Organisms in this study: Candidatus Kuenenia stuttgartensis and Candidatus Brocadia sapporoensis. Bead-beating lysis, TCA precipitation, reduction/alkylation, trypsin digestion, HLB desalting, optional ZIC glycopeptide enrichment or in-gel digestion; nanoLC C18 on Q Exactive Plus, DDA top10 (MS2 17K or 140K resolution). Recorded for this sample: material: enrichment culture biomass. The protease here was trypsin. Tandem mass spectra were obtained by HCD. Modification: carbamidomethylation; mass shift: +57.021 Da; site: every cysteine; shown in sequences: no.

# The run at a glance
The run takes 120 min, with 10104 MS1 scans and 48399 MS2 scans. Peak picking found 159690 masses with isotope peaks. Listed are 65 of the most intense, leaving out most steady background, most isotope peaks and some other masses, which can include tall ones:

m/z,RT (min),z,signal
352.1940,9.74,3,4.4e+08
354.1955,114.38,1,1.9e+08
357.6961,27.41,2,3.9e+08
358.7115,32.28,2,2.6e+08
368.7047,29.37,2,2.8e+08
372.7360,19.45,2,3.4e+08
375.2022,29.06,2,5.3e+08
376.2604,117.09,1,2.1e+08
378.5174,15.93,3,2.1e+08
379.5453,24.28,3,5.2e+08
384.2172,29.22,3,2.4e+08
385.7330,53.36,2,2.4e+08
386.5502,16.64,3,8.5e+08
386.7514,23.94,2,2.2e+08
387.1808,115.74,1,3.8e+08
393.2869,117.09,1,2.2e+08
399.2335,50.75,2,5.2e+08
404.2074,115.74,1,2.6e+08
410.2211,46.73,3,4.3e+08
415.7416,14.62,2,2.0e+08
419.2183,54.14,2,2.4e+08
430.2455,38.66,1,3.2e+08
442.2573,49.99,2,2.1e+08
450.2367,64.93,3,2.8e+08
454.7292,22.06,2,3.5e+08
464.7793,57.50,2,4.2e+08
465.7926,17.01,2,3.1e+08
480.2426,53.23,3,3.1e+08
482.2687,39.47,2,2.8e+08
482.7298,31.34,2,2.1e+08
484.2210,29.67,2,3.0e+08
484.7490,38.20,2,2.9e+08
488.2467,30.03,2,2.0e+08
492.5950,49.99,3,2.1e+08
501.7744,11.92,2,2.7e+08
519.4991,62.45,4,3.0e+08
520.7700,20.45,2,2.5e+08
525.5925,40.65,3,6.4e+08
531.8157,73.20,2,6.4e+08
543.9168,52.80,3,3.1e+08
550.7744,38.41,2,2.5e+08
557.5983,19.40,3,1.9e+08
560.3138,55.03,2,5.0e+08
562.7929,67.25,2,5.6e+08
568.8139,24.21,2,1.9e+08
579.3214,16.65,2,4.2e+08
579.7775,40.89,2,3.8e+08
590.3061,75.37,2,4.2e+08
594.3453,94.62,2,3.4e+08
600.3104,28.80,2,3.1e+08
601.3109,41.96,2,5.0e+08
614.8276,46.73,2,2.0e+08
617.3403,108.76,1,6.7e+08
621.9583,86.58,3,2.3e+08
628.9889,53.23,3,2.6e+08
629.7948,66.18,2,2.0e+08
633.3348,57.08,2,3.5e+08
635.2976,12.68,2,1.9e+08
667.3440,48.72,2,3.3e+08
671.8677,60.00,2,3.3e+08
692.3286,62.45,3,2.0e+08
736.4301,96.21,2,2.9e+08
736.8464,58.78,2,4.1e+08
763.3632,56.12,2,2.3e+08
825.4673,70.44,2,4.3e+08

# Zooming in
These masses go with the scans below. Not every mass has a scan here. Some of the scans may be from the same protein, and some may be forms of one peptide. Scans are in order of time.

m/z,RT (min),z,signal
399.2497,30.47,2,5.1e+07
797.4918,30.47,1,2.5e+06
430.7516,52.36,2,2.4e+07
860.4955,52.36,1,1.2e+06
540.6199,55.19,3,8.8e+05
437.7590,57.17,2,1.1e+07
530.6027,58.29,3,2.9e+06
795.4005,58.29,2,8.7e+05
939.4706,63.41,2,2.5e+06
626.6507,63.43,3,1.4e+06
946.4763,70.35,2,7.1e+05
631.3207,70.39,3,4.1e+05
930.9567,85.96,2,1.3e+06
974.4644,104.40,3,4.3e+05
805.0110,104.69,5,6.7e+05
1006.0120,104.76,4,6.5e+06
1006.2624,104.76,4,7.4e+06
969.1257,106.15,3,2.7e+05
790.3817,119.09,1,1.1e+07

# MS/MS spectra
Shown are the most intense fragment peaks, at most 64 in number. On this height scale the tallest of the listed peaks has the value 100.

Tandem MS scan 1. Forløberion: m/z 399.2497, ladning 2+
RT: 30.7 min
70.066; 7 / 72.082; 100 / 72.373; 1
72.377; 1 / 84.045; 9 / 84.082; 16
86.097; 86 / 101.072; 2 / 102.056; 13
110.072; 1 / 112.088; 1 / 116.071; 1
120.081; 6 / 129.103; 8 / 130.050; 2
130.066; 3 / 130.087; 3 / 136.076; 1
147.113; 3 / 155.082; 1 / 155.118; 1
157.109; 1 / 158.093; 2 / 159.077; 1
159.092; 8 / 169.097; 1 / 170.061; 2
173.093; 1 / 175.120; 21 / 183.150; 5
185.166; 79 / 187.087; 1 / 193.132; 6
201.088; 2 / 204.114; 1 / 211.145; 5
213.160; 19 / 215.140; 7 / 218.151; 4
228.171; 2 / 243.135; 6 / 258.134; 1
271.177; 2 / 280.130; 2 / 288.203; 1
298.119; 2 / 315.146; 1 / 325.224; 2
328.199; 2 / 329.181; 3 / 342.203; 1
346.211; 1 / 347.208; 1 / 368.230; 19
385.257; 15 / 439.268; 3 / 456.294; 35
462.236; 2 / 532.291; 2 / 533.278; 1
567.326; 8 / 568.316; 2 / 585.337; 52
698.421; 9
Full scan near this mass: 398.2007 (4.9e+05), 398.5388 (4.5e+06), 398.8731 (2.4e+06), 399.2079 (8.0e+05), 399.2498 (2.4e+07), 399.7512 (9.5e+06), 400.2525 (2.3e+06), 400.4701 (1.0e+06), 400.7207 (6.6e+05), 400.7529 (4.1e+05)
Labelled peaks:
70.066: Imm-P
72.082: Imm-V
84.045: Imm-E-H2O
86.097: Imm-L/I
102.056: Imm-E
112.088: Imm-R-NH3
157.109: y1-H2O
158.093: y1-NH3
169.097: int AP
173.093: int EA-CO
175.120: y1
183.150: int PL-CO
185.166: a2
201.088: int EA
211.145: int PL
213.160: b2
215.140: int LE-CO
243.135: int LE
271.177: y2-NH3
288.203: y2
342.203: b3
368.230: y3-NH3
385.257: y3
439.268: y4-NH3
456.294: y4
567.326: y5-H2O
568.316: y5-NH3
585.337: y5
698.421: y6
Proposed sequence: VLEAPLR [high, 99%]
From: Chaperonin GroEL (groEL, Q1PY41, Kuenenia stuttgartiensis)

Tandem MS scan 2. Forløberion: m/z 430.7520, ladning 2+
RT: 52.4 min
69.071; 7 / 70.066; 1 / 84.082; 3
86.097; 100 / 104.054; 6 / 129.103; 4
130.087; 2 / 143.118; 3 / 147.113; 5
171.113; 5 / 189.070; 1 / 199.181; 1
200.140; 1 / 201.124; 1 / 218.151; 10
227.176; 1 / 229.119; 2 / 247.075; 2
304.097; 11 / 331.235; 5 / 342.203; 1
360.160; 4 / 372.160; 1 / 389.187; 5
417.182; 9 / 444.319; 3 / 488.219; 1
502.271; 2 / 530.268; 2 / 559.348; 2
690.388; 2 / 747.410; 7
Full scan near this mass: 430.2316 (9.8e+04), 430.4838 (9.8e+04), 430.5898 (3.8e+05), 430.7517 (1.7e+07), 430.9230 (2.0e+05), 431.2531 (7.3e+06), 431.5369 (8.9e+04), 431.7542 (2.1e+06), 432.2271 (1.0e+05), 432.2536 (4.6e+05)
Labelled peaks:
84.082: Imm-K-NH3
86.097: Imm-L/I
104.054: Imm-M
129.103: y1-H2O
130.087: y1-NH3
143.118: a2
147.113: y1
171.113: b2
189.070: int GM
199.181: int LI-CO
200.140: y2-H2O
201.124: y2-NH3
218.151: y2
227.176: int LI
229.119: int DL
247.075: int MD
304.097: int GMD
331.235: y3
342.203: int DLI
360.160: int MDL
389.187: a4
417.182: b4
444.319: y4
502.271: a5
530.268: b5
559.348: y5
690.388: y6
747.410: y7
Proposed sequence: IGMDLIAK [high, 99%]
From: Chaperonin GroEL (groEL, Q1PY41, Kuenenia stuttgartiensis)

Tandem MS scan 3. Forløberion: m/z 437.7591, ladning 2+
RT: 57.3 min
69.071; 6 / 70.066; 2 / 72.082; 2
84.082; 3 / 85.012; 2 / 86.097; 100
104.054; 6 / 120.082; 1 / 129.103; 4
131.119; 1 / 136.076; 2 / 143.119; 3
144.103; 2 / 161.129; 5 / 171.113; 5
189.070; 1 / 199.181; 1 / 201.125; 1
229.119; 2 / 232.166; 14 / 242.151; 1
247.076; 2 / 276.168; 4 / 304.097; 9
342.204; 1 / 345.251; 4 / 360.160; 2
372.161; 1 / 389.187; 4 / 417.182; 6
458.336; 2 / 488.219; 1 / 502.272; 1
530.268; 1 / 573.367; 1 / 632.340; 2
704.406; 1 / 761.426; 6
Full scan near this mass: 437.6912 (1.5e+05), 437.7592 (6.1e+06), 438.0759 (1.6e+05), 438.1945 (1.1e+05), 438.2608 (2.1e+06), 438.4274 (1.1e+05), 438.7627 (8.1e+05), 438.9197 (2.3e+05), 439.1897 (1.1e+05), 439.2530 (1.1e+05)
Labelled peaks: none
Proposed sequence: none found

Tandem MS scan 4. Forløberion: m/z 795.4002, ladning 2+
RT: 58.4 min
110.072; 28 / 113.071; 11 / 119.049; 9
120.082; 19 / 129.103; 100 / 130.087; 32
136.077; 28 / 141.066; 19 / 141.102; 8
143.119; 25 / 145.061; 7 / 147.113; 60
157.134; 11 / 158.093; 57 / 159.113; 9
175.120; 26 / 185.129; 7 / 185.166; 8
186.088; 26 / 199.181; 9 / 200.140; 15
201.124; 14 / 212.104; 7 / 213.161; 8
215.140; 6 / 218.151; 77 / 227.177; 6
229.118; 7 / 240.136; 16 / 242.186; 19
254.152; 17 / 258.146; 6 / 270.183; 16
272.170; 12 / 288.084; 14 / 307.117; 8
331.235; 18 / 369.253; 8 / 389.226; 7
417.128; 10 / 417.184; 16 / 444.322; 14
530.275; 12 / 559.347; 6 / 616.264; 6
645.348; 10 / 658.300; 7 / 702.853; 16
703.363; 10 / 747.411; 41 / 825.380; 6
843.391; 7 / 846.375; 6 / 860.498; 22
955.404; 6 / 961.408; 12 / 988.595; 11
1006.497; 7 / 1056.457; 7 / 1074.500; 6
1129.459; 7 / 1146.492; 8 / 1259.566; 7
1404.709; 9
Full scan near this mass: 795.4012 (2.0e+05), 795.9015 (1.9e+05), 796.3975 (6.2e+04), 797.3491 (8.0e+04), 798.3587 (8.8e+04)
Relative to scan 2, the neutral mass is about 729.30 Da heavier. Recurring here: that scan's y1, y2, y3, y4, y5 and y7. Shifted by that mass: scan 2's b4 to 1146.492 (b11 here), b5 to 1259.566 (b12 here).
Labelled peaks:
129.103: y1-H2O
130.087: y1-NH3
147.113: y1
157.134: int IA-CO
158.093: a2
185.129: int IA
186.088: b2
199.181: int LI-CO
200.140: y2-H2O
201.124: y2-NH3
218.151: y2
227.177: int LI
229.118: int DL
240.136: int EK-H2O
242.186: int KI
258.146: int EK
288.084: int N[Deamidated]GD
331.235: y3
417.128: int N[Deamidated]GDE
417.184: int IGMD
444.322: y4
559.347: y5
645.348: y12 2+
702.853: y13 2+
747.411: y7
825.380: b8-H2O
843.391: b8
860.498: y8
988.595: y9
1129.459: b11-NH3
1146.492: b11
1259.566: b12
1404.709: y13
Proposed sequence: NAN[Deamidated]GDEKIGMDLIAK [high, 98%]
From: Chaperonin GroEL (groEL, Q1PY41, Kuenenia stuttgartiensis)

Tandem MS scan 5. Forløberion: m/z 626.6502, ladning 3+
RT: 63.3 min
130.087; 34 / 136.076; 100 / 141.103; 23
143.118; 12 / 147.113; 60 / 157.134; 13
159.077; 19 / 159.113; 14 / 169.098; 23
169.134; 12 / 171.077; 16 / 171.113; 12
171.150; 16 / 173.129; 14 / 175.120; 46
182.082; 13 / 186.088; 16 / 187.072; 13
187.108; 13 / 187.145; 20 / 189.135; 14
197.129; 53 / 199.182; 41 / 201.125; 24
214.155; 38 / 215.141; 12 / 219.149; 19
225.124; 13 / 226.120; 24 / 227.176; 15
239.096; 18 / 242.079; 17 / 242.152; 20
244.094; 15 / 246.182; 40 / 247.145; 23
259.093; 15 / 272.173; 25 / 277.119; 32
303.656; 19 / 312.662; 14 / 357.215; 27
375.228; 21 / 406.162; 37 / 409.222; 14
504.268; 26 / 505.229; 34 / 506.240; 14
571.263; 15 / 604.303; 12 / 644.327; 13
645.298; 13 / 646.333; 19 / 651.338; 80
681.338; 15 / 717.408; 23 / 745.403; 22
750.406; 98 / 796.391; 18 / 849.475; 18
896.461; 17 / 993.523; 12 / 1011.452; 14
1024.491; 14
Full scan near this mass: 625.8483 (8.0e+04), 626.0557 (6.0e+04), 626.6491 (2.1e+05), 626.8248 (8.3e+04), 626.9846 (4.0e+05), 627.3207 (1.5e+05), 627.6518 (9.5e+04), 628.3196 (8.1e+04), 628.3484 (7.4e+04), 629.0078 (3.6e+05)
Labelled peaks:
130.087: y1-NH3
147.113: y1
214.155: a2
225.124: b2-NH3
242.152: b2
244.094: int GAD
246.182: y2
357.215: y3-H2O
375.228: y3
406.162: int FEE
409.222: b4-H2O
504.268: y4
505.229: int VFEE
651.338: y5
681.338: b7-H2O
750.406: y6
849.475: y7
993.523: y9
1011.452: b11-H2O
Proposed sequence: QIANNTGADGSVVFEEVK [high, 99%]
From: Chaperonin GroEL (groEL, Q1PY41, Kuenenia stuttgartiensis)

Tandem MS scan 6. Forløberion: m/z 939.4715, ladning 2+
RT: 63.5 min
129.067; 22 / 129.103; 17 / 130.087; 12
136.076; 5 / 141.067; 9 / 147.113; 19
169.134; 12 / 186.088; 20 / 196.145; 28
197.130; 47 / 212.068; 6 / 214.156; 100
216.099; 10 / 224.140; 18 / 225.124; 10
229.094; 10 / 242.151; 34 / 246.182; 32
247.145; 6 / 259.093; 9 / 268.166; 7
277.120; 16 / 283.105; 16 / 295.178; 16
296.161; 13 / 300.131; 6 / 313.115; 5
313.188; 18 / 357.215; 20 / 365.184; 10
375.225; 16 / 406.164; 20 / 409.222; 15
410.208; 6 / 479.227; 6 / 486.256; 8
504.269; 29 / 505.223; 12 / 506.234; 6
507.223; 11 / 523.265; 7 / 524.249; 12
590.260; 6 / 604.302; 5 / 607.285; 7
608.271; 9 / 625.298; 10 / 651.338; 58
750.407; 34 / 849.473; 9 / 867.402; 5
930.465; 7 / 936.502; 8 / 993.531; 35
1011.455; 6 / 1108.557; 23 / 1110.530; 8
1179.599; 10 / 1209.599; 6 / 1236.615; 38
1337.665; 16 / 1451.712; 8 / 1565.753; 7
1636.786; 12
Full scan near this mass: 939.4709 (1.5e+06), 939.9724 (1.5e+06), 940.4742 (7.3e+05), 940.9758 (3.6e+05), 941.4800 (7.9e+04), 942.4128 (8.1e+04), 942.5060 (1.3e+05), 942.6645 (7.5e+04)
Same neutral mass as scan 5, at another charge and at about the same time. The peaks in common include scan 5's y1, y2, y3, y4, y5, y6, y7 and y9.
Labelled peaks:
129.067: int GA
129.103: y1-H2O
130.087: y1-NH3
147.113: y1
186.088: int AN
214.156: a2
216.099: int NT
224.140: b2-H2O
225.124: b2-NH3
229.094: int NN
242.151: b2
246.182: y2
247.145: int VF
259.093: int EE
277.120: int FE
295.178: b3-H2O
296.161: b3-NH3
300.131: int ANN
313.188: b3
357.215: y3-H2O
375.225: y3
406.164: int FEE
409.222: b4-H2O
410.208: b4-NH3
486.256: y4-H2O
504.269: y4
523.265: b5-H2O
524.249: b5-NH3
625.298: b6-NH3
651.338: y5
750.407: y6
849.473: y7
867.402: b9-H2O
930.465: precursor-H2O 2+
936.502: y8
993.531: y9
1011.455: b11-H2O
1108.557: y10
1110.530: b12-H2O
1179.599: y11
1209.599: b13-H2O
1236.615: y12
1337.665: y13
1451.712: y14
1565.753: y15
1636.786: y16
Proposed sequence: QIANNTGADGSVVFEEVK [high, 99%]
From: Chaperonin GroEL (groEL, Q1PY41, Kuenenia stuttgartiensis)

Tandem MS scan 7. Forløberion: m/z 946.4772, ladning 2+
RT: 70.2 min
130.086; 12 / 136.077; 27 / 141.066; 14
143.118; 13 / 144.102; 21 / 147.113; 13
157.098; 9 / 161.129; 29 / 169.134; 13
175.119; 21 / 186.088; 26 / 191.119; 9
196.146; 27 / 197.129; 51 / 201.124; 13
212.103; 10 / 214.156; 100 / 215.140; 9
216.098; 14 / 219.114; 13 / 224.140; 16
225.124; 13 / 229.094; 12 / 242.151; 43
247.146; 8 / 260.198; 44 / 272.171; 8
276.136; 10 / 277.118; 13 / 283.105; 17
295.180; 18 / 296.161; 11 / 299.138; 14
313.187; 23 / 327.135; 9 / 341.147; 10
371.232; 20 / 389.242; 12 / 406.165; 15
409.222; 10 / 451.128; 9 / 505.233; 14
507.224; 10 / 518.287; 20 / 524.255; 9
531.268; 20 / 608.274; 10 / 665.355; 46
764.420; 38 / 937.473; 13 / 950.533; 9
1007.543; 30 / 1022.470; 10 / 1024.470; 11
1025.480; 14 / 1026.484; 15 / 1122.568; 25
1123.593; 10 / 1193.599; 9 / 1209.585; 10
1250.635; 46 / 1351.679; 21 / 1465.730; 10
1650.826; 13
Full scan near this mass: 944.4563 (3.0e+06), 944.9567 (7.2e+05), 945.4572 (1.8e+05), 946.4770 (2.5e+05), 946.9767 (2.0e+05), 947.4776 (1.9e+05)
Compared with scan 5, this peptide measures about 14.01 Da heavier. The peaks in common include that scan's b2. Shifted by that mass: that scan's y1 to 161.129, y2 to 260.198, y3 to 389.242, y4 to 518.287, y5 to 665.355.
Labelled peaks:
143.118: y1-H2O
144.102: y1-NH3
161.129: y1
186.088: int AN
214.156: a2
216.098: int NT
224.140: b2-H2O
225.124: b2-NH3
229.094: int NN
242.151: b2
247.146: int VF
260.198: y2
277.118: int FE
295.180: b3-H2O
296.161: b3-NH3
313.187: b3
371.232: y3-H2O
389.242: y3
406.165: int FEE
409.222: b4-H2O
505.233: int VFEE
518.287: y4
524.255: b5-NH3
665.355: y5
764.420: y6
937.473: precursor-H2O 2+
950.533: y8
1007.543: y9
1122.568: y10
1193.599: y11
1209.585: b13-H2O
1250.635: y12
1351.679: y13
1465.730: y14
1650.826: y16
Proposed sequence: QIANNTGADGSVVFEEVK[Methyl] [fairly high, 85%]; alternatively none of these [very low, 15%]
From: Chaperonin GroEL (groEL, Q1PY41, Kuenenia stuttgartiensis)

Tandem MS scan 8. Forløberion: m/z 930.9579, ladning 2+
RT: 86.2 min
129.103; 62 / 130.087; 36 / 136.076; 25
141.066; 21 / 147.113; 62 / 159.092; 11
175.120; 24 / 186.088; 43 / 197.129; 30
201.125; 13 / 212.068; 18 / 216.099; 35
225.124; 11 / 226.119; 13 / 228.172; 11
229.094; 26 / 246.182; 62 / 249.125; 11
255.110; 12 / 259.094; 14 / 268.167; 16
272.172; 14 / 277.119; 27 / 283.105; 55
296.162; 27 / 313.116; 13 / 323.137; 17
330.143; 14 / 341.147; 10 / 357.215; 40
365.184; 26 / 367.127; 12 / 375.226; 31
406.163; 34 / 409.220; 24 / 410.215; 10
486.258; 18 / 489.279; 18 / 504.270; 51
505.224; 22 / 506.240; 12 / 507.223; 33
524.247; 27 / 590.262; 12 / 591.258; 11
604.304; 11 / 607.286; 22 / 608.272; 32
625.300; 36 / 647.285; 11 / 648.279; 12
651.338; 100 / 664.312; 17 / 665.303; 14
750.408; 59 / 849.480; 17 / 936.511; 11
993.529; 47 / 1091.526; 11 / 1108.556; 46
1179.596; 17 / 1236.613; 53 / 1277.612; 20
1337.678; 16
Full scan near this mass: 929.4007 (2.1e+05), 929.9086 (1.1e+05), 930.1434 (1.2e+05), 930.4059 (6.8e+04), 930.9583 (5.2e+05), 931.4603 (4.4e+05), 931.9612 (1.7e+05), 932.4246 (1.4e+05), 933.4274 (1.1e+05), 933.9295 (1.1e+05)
Against scan 6, the neutral mass is about 17.03 Da lighter. Shared peaks include that scan's y5, y6, y7, y8, y9, y10, y11 and y12. Shifted by that mass: that scan's b2 to 225.124, b3 to 296.162.
Labelled peaks:
129.103: y1-H2O
130.087: y1-NH3
147.113: y1
186.088: int AN
197.129: a2
216.099: int NT
225.124: b2
228.172: y2-H2O
229.094: int NN
246.182: y2
249.125: int FE-CO
259.094: int EE
268.167: a3
277.119: int FE
296.162: b3
330.143: int NNT
357.215: y3-H2O
375.226: y3
406.163: int FEE
486.258: y4-H2O
504.270: y4
506.240: b5-H2O
507.223: b5-NH3
524.247: b5
607.286: b6-H2O
608.272: b6-NH3
625.300: b6
651.338: y5
664.312: b7-H2O
750.408: y6
849.480: y7
936.511: y8
993.529: y9
1091.526: y10-NH3
1108.556: y10
1179.596: y11
1236.613: y12
Proposed sequence: [Gln->pyro-Glu]-QIANNTGADGSVVFEEVK [high, 99%]
From: Chaperonin GroEL (groEL, Q1PY41, Kuenenia stuttgartiensis)

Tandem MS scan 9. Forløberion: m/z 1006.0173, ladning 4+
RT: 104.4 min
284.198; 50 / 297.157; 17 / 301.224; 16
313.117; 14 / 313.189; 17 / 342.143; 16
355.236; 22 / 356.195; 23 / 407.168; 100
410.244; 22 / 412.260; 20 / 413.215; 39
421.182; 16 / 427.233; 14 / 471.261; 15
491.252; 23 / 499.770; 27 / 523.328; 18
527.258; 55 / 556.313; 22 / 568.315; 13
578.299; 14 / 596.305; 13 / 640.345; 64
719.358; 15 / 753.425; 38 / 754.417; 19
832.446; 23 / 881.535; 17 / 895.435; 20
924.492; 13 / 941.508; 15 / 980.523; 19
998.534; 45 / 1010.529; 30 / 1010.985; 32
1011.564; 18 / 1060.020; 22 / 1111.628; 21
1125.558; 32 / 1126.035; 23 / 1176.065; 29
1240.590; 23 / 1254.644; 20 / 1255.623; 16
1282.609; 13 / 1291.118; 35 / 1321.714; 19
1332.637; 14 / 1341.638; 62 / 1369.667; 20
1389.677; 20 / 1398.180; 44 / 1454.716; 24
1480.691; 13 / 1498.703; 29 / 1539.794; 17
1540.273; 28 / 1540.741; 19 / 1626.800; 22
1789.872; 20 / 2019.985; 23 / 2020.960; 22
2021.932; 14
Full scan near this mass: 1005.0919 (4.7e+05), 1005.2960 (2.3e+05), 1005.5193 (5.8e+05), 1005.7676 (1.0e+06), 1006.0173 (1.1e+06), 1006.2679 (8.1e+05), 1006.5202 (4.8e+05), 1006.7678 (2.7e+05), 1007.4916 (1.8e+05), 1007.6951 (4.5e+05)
Labelled peaks:
284.198: b3
313.189: int ALQ
355.236: int AGLL
356.195: y3
412.260: b4
413.215: y4
427.233: int ALQN
527.258: y5
596.305: b6-NH3
640.345: y6
753.425: y7
881.535: y8
895.435: y15 2+
924.492: b10-NH3
941.508: b10
980.523: b11-H2O
998.534: b11
1060.020: y18 2+
1111.628: b12
1125.558: y19 2+
1176.065: y20 2+
1240.590: y21 2+
1254.644: y11
1282.609: y22-NH3 2+
1291.118: y22 2+
1332.637: y23-H2O 2+
1341.638: y23 2+
1369.667: y12
1389.677: y24-NH3 2+
1398.180: y24 2+
1454.716: y25 2+
1480.691: y13-H2O
1498.703: y13
1539.794: y27 2+
1626.800: y14
1789.872: y15
2019.985: y17
Proposed sequence: VALQNSASVAGLLLTTETMVTEYKEDEDEKIINGSIH picked at isotope +2 [high, 99%]
From: Chaperonin GroEL (groEL, Q1PY41, Kuenenia stuttgartiensis)

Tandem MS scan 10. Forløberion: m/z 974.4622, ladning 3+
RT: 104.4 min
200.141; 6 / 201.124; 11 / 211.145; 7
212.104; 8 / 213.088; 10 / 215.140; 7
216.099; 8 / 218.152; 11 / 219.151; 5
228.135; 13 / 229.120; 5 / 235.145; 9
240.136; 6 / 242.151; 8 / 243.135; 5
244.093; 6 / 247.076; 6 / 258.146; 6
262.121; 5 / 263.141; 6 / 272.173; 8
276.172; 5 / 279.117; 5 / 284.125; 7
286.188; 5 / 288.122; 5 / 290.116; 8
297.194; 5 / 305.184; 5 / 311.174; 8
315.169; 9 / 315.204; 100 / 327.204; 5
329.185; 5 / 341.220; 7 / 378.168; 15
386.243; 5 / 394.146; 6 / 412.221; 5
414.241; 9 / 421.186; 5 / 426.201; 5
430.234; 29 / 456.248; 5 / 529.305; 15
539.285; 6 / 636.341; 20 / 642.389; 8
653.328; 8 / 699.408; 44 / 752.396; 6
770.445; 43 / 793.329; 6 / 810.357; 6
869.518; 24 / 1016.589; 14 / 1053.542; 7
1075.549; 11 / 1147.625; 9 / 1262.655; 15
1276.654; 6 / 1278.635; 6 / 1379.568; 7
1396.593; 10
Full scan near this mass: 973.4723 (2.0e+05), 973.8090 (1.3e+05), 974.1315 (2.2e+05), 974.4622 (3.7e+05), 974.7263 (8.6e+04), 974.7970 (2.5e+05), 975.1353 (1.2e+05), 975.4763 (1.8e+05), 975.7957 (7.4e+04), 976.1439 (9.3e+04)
Labelled peaks:
200.141: y2-H2O
201.124: y2-NH3
213.088: int DP
216.099: int NT
218.152: y2
228.135: int VAG
235.145: int YV-CO
240.136: b3-H2O
242.151: int AGI
247.076: int DM
258.146: b3
263.141: int YV
279.117: int MF
284.125: int DPA
288.122: int TGE
297.194: y3-H2O
311.174: b4-H2O
315.204: y3
329.185: b4
341.220: int VAGI
378.168: int YVD
394.146: int DMF
412.221: y4-H2O
426.201: b5-NH3
430.234: y4
529.305: y5
642.389: y6
699.408: y7
770.445: y8
793.329: b8-NH3
810.357: b8
869.518: y9
1016.589: y10
1147.625: y11
1262.655: y12
1379.568: b14-NH3
1396.593: b14
Proposed sequence: GLSANM[Oxidation]GYNANTGEYVDMFVAGIVDPAK picked at isotope +1 [high, 98%]
From: Chaperonin GroEL (groEL, Q1PY41, Kuenenia stuttgartiensis)

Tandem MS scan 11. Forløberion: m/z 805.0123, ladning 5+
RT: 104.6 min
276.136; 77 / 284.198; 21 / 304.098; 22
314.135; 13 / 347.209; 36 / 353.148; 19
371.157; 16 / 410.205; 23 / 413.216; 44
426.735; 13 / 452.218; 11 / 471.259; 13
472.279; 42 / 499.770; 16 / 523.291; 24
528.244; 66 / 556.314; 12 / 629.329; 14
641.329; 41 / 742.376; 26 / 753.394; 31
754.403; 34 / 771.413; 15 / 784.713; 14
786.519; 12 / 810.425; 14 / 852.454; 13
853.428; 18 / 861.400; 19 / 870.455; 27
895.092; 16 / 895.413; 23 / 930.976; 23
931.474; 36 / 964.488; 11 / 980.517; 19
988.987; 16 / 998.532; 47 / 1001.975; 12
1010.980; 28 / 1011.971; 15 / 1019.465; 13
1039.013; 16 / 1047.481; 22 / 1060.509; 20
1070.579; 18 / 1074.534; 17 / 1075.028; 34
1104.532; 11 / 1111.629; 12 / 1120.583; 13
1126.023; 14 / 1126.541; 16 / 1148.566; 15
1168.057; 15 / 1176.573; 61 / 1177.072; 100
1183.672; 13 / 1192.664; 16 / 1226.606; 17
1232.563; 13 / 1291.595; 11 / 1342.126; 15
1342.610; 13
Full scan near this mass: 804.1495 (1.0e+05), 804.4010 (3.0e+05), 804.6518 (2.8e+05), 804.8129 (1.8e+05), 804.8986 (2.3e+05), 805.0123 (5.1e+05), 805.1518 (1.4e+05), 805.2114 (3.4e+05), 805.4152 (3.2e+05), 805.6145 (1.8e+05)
Labelled peaks:
284.198: b3
413.216: y4
528.244: y5
641.329: y6
753.394: b8-H2O
754.403: y7
771.413: b8
784.713: y20 3+
852.454: b9-H2O
853.428: b9-NH3
861.400: y22 3+
870.455: b9
895.092: y23 3+
980.517: b11-H2O
998.532: b11
1001.975: y17-H2O 2+
1010.980: y17 2+
1060.509: y18 2+
1111.629: b12
1126.023: y19 2+
1168.057: y20-NH3 2+
1176.573: y20 2+
1177.072: y20 2+ isotope
1232.563: y21-NH3 2+
1291.595: y22 2+
1342.126: y23 2+
Proposed sequence: VALQNSASVAGLLLTTETMVTEYKEDEDEKIIN[Deamidated]GSIH picked at isotope +1 [fairly high, 90%]
From: Chaperonin GroEL (groEL, Q1PY41, Kuenenia stuttgartiensis)

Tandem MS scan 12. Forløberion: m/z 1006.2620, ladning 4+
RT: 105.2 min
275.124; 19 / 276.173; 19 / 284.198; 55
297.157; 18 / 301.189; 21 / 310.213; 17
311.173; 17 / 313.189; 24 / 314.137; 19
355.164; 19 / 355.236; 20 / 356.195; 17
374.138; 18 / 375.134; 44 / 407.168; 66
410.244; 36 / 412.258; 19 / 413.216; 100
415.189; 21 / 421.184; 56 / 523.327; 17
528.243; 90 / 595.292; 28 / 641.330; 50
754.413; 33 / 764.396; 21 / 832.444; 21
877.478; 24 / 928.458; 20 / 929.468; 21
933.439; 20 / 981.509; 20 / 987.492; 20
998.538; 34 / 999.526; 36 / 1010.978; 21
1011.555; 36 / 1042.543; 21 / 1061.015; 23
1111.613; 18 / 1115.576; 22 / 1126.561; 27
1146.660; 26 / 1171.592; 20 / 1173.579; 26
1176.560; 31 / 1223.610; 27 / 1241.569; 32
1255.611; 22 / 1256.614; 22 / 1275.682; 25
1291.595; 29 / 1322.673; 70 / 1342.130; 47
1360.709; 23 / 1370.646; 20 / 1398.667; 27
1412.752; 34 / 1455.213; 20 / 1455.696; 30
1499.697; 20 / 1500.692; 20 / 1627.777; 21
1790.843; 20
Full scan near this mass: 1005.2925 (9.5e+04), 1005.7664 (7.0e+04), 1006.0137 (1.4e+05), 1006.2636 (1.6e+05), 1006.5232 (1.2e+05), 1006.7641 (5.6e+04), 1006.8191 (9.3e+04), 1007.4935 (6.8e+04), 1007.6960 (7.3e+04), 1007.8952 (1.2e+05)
Labelled peaks:
284.198: b3
313.189: int ALQ
355.236: int AGLL
356.195: y3
412.258: b4
413.216: y4
528.243: y5
641.330: y6
754.413: y7
981.509: b11-NH3
998.538: b11
1010.978: y17 2+
1011.555: y9
1111.613: b12
1176.560: y20 2+
1255.611: y11
1256.614: y11 isotope
1291.595: y22 2+
1342.130: y23 2+
1370.646: y12
1398.667: y24 2+
1455.213: y25 2+
1499.697: y13
1500.692: y13 isotope
1627.777: y14
1790.843: y15
Proposed sequence: VALQNSASVAGLLLTTETMVTEYKEDEDEKIIN[Deamidated]GSIH picked at isotope +2 [medium, 80%]; alternatively none of these [very low, 20%]
From: Chaperonin GroEL (groEL, Q1PY41, Kuenenia stuttgartiensis), if the peptide is right

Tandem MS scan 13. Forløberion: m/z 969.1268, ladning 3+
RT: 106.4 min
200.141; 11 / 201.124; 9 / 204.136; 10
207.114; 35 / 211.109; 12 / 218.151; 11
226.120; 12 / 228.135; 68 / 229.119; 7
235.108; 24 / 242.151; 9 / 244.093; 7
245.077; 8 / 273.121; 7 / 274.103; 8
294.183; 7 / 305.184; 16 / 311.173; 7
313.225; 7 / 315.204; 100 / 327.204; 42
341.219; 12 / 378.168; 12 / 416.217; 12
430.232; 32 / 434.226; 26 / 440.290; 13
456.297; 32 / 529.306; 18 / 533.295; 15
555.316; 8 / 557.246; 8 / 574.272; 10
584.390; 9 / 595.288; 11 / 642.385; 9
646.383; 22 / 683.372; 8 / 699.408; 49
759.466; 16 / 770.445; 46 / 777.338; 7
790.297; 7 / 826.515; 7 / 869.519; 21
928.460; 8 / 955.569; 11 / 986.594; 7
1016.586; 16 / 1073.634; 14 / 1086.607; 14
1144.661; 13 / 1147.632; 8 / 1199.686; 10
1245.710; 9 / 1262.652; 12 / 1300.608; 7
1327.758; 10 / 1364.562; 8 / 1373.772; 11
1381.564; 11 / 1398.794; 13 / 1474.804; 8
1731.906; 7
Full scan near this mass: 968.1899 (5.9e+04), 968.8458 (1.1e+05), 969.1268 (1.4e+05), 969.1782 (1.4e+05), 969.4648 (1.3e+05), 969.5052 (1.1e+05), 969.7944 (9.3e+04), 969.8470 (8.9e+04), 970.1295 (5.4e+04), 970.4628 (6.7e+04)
Labelled peaks:
200.141: y2-H2O
201.124: y2-NH3
218.151: y2
228.135: int VAG
242.151: int AGI
273.121: int SAN
311.173: b4-H2O
315.204: y3
341.219: int VAGI
378.168: int YVD
430.232: y4
529.306: y5
557.246: b6-NH3
574.272: b6
642.385: y6
699.408: y7
770.445: y8
777.338: b8-NH3
869.519: y9
1016.586: y10
1147.632: y11
1262.652: y12
Proposed sequence: GLSANMGYNANTGEYVDMFVAGIVDPAK picked at isotope +1 [very low, 35%]; alternatively GLSANMGYNAN[Deamidated]TGEYVDMFVAGIVDPAK [very low, 25%]; alternatively GLSANMGYN[Deamidated]ANTGEYVDMFVAGIVDPAK [very low, 20%]; alternatively none of these [very low, 20%]
Either deamidation, or the instrument picked a heavier isotope.
From: Chaperonin GroEL (groEL, Q1PY41, Kuenenia stuttgartiensis)

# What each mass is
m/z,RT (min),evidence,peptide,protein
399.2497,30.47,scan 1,VLEAPLR,groEL
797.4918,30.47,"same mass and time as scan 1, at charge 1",VLEAPLR,groEL
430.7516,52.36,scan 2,IGMDLIAK,groEL
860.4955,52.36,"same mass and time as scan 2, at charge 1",IGMDLIAK,groEL
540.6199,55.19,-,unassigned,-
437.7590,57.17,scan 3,unassigned,-
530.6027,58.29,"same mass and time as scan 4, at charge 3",NAN[Deamidated]GDEKIGMDLIAK,groEL
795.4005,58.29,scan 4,NAN[Deamidated]GDEKIGMDLIAK,groEL
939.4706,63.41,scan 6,QIANNTGADGSVVFEEVK,groEL
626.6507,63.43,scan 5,QIANNTGADGSVVFEEVK,groEL
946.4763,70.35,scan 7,QIANNTGADGSVVFEEVK[Methyl],groEL
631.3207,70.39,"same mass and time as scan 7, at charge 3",QIANNTGADGSVVFEEVK[Methyl],groEL
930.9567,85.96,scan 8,[Gln->pyro-Glu]-QIANNTGADGSVVFEEVK,groEL
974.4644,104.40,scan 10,GLSANM[Oxidation]GYNANTGEYVDMFVAGIVDPAK picked at isotope +1,groEL
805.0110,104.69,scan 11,VALQNSASVAGLLLTTETMVTEYKEDEDEKIIN[Deamidated]GSIH picked at isotope +1,groEL
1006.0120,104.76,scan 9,VALQNSASVAGLLLTTETMVTEYKEDEDEKIINGSIH picked at isotope +2,groEL
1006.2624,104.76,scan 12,VALQNSASVAGLLLTTETMVTEYKEDEDEKIIN[Deamidated]GSIH picked at isotope +2 (uncertain),"groEL, if the peptide is right"
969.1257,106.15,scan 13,GLSANMGYNANTGEYVDMFVAGIVDPAK picked at isotope +1 (uncertain),groEL
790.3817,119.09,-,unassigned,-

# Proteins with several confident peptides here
- Scans 1, 2, 4, 5, 6, 7, 8, 9, 10, 11 and 13: 6 peptides of Chaperonin GroEL (groEL, Q1PY41, Kuenenia stuttgartiensis). These scans cover residues 432-499 and 503-539 of its 539 residues. Scan 12 may belong here too.